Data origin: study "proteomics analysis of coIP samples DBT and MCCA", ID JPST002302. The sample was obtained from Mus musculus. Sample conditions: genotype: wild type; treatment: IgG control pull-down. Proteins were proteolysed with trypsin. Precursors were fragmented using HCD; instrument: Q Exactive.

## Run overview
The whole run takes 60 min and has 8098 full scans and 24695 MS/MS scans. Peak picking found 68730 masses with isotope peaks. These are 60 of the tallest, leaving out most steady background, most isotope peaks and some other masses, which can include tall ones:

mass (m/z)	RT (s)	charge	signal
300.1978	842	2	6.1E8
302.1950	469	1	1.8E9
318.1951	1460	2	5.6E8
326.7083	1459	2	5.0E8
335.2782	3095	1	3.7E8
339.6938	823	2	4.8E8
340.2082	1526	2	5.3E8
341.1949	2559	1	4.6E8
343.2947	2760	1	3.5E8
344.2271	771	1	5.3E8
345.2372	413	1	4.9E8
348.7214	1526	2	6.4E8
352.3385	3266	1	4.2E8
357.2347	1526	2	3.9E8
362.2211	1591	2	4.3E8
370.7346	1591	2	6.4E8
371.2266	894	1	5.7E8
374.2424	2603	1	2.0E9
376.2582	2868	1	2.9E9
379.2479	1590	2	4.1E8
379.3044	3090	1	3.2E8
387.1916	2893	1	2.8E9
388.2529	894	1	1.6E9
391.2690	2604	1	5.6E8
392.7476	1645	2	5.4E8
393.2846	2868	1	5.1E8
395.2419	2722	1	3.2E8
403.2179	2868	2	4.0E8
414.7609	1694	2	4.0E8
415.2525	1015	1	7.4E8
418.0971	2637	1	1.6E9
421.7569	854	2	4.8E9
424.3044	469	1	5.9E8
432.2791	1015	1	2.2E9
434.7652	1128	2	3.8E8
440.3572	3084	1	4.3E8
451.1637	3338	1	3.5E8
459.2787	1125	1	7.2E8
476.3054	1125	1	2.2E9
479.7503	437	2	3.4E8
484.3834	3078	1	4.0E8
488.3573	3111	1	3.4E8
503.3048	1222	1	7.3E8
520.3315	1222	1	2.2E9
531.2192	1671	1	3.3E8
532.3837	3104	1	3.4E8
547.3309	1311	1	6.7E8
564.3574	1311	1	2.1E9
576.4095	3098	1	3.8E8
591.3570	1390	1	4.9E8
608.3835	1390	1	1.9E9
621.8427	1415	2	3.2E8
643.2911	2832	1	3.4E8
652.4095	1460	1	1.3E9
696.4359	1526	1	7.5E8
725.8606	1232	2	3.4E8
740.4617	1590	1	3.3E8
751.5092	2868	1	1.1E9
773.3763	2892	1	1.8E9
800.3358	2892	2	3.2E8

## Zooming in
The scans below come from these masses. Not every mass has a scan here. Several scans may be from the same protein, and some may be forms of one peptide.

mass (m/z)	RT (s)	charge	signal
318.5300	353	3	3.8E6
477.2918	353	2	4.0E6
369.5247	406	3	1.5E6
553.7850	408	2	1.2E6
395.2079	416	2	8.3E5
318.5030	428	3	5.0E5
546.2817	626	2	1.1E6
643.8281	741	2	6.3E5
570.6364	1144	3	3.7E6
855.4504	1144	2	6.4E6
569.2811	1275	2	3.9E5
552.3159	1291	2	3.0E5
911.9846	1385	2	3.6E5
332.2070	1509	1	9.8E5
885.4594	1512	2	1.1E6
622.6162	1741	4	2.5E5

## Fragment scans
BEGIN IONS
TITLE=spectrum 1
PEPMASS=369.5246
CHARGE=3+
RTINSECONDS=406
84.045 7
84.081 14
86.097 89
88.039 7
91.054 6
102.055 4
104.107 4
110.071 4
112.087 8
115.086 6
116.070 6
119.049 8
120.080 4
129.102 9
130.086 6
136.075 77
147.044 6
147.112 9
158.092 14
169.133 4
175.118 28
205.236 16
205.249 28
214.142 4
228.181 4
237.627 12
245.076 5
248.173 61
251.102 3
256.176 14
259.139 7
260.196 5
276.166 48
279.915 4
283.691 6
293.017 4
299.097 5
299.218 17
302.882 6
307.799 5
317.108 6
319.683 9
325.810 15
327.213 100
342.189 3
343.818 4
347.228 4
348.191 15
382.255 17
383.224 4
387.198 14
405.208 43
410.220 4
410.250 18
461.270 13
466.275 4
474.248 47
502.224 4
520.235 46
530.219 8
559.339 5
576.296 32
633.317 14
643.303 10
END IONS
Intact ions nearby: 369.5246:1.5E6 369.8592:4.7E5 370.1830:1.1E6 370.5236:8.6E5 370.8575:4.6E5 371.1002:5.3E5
Fragment annotation: 175.118 -> y1; 276.166 -> y2; 405.208 -> y3; 520.235 -> y4; 633.317 -> y5; 256.176 -> b2; 327.213 -> b3; 474.248 -> b4; 237.627 -> b4++; 158.092 -> y1-NH3; 259.139 -> y2-NH3; 387.198 -> y3-H2O; 502.224 -> y4-H2O; 120.080 -> b2-NH3++; 410.250 -> b4-CH4SO; 228.181 -> a2; 299.218 -> a3; 348.191 -> p-CH4SO+++; 245.076 -> DE internal; 84.045 -> imm E-H2O; 86.097 -> imm L/I; 88.039 -> imm D; 102.055 -> imm E; 112.087 -> imm R-NH3
ID: RVAM(ox)IDETR
How sure: 0.99
Other contenders: none

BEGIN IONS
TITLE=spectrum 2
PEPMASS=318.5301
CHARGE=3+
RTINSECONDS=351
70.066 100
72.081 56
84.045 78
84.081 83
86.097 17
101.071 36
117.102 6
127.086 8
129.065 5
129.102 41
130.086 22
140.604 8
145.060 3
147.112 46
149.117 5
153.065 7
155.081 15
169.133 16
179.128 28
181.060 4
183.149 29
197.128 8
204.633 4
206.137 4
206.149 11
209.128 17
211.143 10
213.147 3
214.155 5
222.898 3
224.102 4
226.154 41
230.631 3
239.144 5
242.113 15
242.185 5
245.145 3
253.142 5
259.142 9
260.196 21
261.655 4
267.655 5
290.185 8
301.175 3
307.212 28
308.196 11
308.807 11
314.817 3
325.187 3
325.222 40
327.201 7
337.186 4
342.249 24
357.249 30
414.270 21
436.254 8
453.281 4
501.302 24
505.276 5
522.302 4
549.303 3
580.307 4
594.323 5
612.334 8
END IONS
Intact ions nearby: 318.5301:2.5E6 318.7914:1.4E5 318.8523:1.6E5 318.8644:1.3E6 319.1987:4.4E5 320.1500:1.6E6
Fragment annotation: 147.112 -> y1; 260.196 -> y2; 357.249 -> y3; 179.128 -> y3++; 414.270 -> y4; 501.302 -> y5; 226.154 -> b2; 325.222 -> b3; 453.281 -> b4; 129.102 -> y1-H2O; 130.086 -> y1-NH3; 242.185 -> y2-H2O; 612.334 -> y6-NH3; 209.128 -> b2-NH3; 307.212 -> b3-H2O; 308.196 -> b3-NH3; 436.254 -> b4-NH3; 522.302 -> b5-H2O; 261.655 -> b5-H2O++; 580.307 -> b6-NH3; 127.086 -> GP-CO internal; 145.060 -> SG internal; 155.081 -> GP internal; 169.133 -> PV-CO internal; 183.149 -> PL-CO internal; 197.128 -> PV internal; 211.143 -> PL internal; 224.102 -> SGP-H2O internal; 242.113 -> SGP internal; 325.187 -> PVQ internal; 70.066 -> imm P; 72.081 -> imm V; 84.045 -> imm Q-NH3; 84.081 -> imm K-NH3; 86.097 -> imm L/I; 101.071 -> imm Q
ID: KPVQSGPLK
How sure: 0.99
Other contenders: none

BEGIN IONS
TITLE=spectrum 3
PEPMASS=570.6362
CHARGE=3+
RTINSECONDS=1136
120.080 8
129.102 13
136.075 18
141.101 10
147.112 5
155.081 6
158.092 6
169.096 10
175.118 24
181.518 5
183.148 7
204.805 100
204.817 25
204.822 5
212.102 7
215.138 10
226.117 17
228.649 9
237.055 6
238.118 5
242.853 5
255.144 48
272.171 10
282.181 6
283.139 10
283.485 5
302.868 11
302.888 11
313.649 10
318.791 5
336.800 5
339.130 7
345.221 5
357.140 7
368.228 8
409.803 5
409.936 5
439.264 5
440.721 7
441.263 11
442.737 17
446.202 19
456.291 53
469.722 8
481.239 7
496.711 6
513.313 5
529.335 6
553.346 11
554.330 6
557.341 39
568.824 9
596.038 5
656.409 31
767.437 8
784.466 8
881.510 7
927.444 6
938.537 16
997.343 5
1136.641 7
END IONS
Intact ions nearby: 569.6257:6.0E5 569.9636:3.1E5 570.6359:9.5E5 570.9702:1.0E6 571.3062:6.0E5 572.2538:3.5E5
Fragment annotation: 175.118 -> y1; 456.291 -> y4; 228.649 -> y4++; 557.341 -> y5; 656.409 -> y6; 784.466 -> y7; 881.510 -> y8; 441.263 -> y8++; 938.537 -> y9; 1136.641 -> y11; 568.824 -> y11++; 226.117 -> b3; 158.092 -> y1-NH3; 439.264 -> y4-NH3; 767.437 -> y7-NH3; 282.181 -> PLA internal; 283.139 -> GPQ internal; 446.202 -> PAYN internal; 481.239 -> PTGPQ internal; 136.075 -> imm Y
ID: GAPAYNPTGPQVTPLAR
How sure: 0.99
Other contenders: none

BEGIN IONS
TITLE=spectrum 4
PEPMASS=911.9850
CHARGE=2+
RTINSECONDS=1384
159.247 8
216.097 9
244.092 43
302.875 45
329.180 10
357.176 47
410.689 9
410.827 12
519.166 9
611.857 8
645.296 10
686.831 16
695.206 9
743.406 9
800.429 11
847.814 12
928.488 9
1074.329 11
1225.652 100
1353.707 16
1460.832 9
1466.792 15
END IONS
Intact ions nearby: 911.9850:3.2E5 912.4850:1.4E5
Fragment annotation: 743.406 -> y6; 800.429 -> y7; 928.488 -> y8; 1225.652 -> y11; 1353.707 -> y12; 1466.792 -> y13; 244.092 -> b2; 357.176 -> b3; 216.097 -> a2; 329.180 -> a3
ID: NEILQPSLQGPQTELR
How sure: 0.90
Other contenders: none

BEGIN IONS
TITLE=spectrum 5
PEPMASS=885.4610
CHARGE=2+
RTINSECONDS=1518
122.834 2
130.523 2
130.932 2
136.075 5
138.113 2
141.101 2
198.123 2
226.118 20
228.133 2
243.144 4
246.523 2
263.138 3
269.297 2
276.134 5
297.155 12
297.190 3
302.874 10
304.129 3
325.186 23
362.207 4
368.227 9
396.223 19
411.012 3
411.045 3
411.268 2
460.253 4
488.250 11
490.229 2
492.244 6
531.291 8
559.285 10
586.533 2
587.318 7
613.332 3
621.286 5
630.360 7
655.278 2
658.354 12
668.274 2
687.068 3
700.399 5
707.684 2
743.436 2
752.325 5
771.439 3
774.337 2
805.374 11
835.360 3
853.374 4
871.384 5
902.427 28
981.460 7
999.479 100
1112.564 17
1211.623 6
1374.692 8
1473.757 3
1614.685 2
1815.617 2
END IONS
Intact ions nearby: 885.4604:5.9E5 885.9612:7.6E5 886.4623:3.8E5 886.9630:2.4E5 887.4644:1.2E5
Fragment annotation: 805.374 -> y7; 902.427 -> y8; 999.479 -> y9; 1112.564 -> y10; 1211.623 -> y11; 1374.692 -> y12; 1473.757 -> y13; 297.155 -> b3; 396.223 -> b4; 559.285 -> b5; 658.354 -> b6; 771.439 -> b7; 490.229 -> y4-H2O; 981.460 -> y9-H2O; 141.101 -> a2; 368.227 -> a4; 531.291 -> a5; 630.360 -> a6; 198.123 -> PQ-CO internal; 226.118 -> PQ internal; 228.133 -> QV internal; 263.138 -> VY internal; 325.186 -> PQV internal; 362.207 -> VYV internal; 488.250 -> PQVY internal; 492.244 -> PPPAE internal; 587.318 -> PQVYV internal; 621.286 -> PPPAEE internal; 655.278 -> PPAEEM internal; 700.399 -> PQVYVL internal; 136.075 -> imm Y
ID: APQVYVLPPPAEEMTK
How sure: 0.90
Other contenders: none

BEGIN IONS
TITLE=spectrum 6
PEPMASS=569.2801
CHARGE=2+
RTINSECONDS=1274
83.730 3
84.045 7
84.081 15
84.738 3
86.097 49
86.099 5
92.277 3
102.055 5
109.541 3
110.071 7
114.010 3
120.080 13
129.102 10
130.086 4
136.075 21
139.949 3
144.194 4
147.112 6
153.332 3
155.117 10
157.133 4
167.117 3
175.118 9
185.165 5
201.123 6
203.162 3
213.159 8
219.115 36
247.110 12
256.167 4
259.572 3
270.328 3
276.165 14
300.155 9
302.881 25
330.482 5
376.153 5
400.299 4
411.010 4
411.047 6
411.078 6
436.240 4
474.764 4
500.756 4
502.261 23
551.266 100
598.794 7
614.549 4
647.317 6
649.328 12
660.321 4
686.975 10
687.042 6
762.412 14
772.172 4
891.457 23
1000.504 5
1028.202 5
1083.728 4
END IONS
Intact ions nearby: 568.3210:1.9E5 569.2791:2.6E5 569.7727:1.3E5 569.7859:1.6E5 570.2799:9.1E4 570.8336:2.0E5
Fragment annotation: 175.118 -> y1; 276.165 -> y2; 502.261 -> y4; 649.328 -> y5; 762.412 -> y6; 891.457 -> y7; 247.110 -> b2; 376.153 -> b3; 219.115 -> a2; 84.045 -> imm E-H2O; 86.097 -> imm L/I; 102.055 -> imm E; 120.080 -> imm F
ID: M(ox)VELFPETR
How sure: 0.90
Other contenders: none

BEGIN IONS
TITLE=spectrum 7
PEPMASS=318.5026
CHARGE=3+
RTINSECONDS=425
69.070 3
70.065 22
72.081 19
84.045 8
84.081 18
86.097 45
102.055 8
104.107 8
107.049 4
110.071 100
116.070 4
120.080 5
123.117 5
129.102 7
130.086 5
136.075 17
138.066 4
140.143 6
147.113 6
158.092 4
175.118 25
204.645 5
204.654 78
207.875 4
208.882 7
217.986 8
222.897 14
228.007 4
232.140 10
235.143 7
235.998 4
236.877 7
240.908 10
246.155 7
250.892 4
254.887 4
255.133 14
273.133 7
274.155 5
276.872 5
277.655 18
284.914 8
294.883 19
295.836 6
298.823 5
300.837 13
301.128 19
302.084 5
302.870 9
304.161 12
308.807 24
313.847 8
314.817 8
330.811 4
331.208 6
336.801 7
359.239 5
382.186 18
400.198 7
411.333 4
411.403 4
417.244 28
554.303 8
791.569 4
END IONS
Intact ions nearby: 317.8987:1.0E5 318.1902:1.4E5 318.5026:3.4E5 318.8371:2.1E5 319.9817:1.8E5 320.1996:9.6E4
Fragment annotation: 175.118 -> y1; 304.161 -> y2; 417.244 -> y3; 554.303 -> y4; 277.655 -> y4++; 301.128 -> b2; 400.198 -> b3; 158.092 -> y1-NH3; 382.186 -> b3-H2O; 273.133 -> a2; 72.081 -> imm V; 84.045 -> imm E-H2O; 86.097 -> imm L/I; 102.055 -> imm E; 110.071 -> imm H; 136.075 -> imm Y
ID: HYVHLER
How sure: 0.99
Other contenders: none

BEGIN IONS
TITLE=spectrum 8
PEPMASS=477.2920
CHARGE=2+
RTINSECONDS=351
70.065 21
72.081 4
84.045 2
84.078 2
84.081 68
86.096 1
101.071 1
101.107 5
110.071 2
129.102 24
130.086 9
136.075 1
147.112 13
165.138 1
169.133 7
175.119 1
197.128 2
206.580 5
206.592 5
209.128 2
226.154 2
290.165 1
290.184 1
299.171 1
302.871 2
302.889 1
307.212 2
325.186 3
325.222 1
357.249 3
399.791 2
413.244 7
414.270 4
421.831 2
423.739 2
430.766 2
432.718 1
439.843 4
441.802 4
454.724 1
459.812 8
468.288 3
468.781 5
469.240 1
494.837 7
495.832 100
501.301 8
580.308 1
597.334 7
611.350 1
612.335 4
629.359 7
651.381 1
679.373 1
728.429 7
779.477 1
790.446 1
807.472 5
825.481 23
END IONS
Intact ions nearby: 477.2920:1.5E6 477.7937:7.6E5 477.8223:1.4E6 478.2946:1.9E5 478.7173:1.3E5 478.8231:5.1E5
The same neutral mass as scan 2, at another charge and at about the same time. Recurring here: scan 2's b2, b3, y1, y3, y4 and y5.
Fragment annotation: 147.112 -> y1; 357.249 -> y3; 414.270 -> y4; 501.301 -> y5; 629.359 -> y6; 728.429 -> y7; 825.481 -> y8; 413.244 -> y8++; 226.154 -> b2; 325.222 -> b3; 597.334 -> b6; 299.171 -> b6++; 807.472 -> b8; 129.102 -> y1-H2O; 130.086 -> y1-NH3; 611.350 -> y6-H2O; 612.335 -> y6-NH3; 209.128 -> b2-NH3; 307.212 -> b3-H2O; 580.308 -> b6-NH3; 290.165 -> b6-H2O++; 790.446 -> b8-NH3; 101.107 -> a1; 779.477 -> a8; 468.288 -> p-H2O++; 468.781 -> p-NH3++; 325.186 -> PVQ internal; 469.240 -> PVQSG internal; 70.065 -> imm P; 72.081 -> imm V; 84.045 -> imm Q-NH3; 84.081 -> imm K-NH3; 86.096 -> imm L/I; 101.071 -> imm Q
ID: KPVQSGPLK
How sure: 0.99
Other contenders: none

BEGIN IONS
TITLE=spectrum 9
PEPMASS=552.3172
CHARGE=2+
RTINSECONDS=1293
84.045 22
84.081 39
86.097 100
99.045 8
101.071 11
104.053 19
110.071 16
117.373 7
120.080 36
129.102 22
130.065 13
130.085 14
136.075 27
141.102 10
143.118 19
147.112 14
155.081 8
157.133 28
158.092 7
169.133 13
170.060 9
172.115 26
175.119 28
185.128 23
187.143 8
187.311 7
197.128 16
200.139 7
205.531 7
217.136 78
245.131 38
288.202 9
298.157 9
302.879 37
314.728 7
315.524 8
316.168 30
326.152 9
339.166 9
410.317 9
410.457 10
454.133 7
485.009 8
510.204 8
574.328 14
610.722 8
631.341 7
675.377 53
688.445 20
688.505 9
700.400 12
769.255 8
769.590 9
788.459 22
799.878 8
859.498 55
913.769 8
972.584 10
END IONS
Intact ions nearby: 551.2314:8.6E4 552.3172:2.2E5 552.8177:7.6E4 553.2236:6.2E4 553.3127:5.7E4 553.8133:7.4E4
Fragment annotation: 175.119 -> y1; 288.202 -> y2; 574.328 -> y5; 675.377 -> y6; 788.459 -> y7; 859.498 -> y8; 972.584 -> y9; 245.131 -> b2; 316.168 -> b3; 158.092 -> y1-NH3; 298.157 -> b3-H2O; 217.136 -> a2; 157.133 -> LA-CO internal; 185.128 -> LA internal; 86.097 -> imm L/I; 104.053 -> imm M
ID: MLAITANTLR
How sure: 0.99
Other contenders: none

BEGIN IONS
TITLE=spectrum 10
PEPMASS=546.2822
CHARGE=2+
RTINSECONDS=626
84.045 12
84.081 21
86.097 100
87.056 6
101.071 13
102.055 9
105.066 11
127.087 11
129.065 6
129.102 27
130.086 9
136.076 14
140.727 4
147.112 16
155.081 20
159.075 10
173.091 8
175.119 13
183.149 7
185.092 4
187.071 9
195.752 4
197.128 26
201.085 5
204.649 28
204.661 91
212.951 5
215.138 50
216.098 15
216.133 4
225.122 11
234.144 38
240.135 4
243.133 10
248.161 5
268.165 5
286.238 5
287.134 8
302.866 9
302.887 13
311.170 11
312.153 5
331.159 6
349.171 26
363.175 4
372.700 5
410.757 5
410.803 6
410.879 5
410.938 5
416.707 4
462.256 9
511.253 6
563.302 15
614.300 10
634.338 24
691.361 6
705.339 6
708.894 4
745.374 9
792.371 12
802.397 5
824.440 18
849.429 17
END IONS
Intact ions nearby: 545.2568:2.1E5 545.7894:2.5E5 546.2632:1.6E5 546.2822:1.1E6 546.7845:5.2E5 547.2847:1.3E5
Fragment annotation: 147.112 -> y1; 234.144 -> y2; 349.171 -> y3; 462.256 -> y4; 563.302 -> y5; 634.338 -> y6; 849.429 -> y8; 243.133 -> b2; 129.102 -> y1-H2O; 130.086 -> y1-NH3; 216.133 -> y2-H2O; 331.159 -> y3-H2O; 745.374 -> y7-NH3; 372.700 -> y7-H2O++; 416.707 -> y8-NH3++; 225.122 -> b2-H2O; 312.153 -> b3-H2O; 511.253 -> b5-H2O; 102.055 -> a1; 215.138 -> a2; 155.081 -> AT-H2O internal; 173.091 -> AT internal; 216.098 -> SQ internal; 287.134 -> SQA internal; 84.045 -> imm E-H2O; 84.081 -> imm K-NH3; 86.097 -> imm L/I; 101.071 -> imm Q
ID: ELSQATIDSK
How sure: 0.99
Other contenders: none

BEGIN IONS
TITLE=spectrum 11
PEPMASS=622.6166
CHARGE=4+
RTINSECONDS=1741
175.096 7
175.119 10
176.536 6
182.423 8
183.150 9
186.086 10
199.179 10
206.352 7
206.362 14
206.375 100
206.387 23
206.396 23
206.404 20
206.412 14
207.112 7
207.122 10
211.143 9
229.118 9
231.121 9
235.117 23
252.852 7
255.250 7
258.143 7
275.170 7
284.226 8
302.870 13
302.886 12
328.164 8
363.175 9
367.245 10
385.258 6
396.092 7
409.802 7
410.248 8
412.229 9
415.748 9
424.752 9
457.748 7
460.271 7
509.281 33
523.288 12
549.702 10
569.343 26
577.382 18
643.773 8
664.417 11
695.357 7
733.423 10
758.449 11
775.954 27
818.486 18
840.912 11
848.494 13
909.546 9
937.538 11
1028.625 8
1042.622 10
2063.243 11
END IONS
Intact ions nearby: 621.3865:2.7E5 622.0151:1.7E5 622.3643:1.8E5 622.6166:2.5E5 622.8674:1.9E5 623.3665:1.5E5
Fragment annotation: 275.170 -> y2; 412.229 -> y3; 509.281 -> y4; 818.486 -> y7; 1028.625 -> y9; 775.954 -> y14++; 367.245 -> b3; 577.382 -> b5; 664.417 -> b6; 937.538 -> b9; 258.143 -> y2-NH3; 175.119 -> b3-H2O++; 848.494 -> b8-H2O; 424.752 -> b8-H2O++; 460.271 -> b9-H2O++; 909.546 -> a9; 363.175 -> PHQ internal; 523.288 -> PPIQS internal
ID: RPIPISTTAPPIQSPLPVIPHQK
How sure: 0.90
Other contenders: none

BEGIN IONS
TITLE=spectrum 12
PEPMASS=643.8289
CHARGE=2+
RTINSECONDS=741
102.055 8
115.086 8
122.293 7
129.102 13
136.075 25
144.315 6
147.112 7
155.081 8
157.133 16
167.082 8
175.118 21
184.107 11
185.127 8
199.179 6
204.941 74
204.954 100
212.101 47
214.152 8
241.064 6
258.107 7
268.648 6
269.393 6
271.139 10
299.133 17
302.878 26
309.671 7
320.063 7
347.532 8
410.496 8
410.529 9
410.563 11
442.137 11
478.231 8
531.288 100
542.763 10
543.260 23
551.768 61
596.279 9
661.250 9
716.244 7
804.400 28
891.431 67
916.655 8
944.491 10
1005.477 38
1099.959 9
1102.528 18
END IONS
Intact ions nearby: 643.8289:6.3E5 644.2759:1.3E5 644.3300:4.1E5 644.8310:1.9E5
Fragment annotation: 175.118 -> y1; 531.288 -> y5; 804.400 -> y7; 891.431 -> y8; 1005.477 -> y9; 1102.528 -> y10; 551.768 -> y10++; 185.127 -> b2; 542.763 -> y10-H2O++; 157.133 -> a2; 184.107 -> PN-CO internal; 212.101 -> PN internal; 299.133 -> PNS internal
ID: LAPNSC(cam)LPATSR
How sure: 0.99
Other contenders: none

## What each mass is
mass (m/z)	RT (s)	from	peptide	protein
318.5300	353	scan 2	KPVQSGPLK	Immt
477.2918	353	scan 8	KPVQSGPLK	Immt
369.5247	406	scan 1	RVAM(ox)IDETR	Immt
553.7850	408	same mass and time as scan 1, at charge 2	RVAM(ox)IDETR	Immt
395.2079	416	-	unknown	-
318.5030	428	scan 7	HYVHLER	Agl
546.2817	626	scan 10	ELSQATIDSK	Plaa
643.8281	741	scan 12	LAPNSC(cam)LPATSR	Fbxo40
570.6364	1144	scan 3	GAPAYNPTGPQVTPLAR	Ldb3
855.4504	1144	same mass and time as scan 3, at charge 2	GAPAYNPTGPQVTPLAR	Ldb3
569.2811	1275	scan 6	M(ox)VELFPETR	Fbxo40
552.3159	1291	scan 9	MLAITANTLR	Opa1
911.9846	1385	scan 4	NEILQPSLQGPQTELR	Klhl22
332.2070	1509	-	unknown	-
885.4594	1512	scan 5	APQVYVLPPPAEEMTK	Ig-like domain-containing protein (Q9D8L4)
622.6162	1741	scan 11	RPIPISTTAPPIQSPLPVIPHQK	Ldb3

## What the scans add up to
- Scans 1, 2 and 8: 2 peptides of MICOS complex subunit Mic60 (Immt, Q8CAQ8). These scans cover residues 102-110 and 643-651 of its 757 residues.
- Scans 3 and 11: 2 peptides of LIM domain-binding protein 3 (Ldb3, Q9JKS4). These scans cover residues 85-107 and 513-529 of its 723 residues.
- Scans 6 and 12: 2 peptides of F-box only protein 40 (Fbxo40, P62932). These scans cover residues 143-151 and 180-191 of its 710 residues.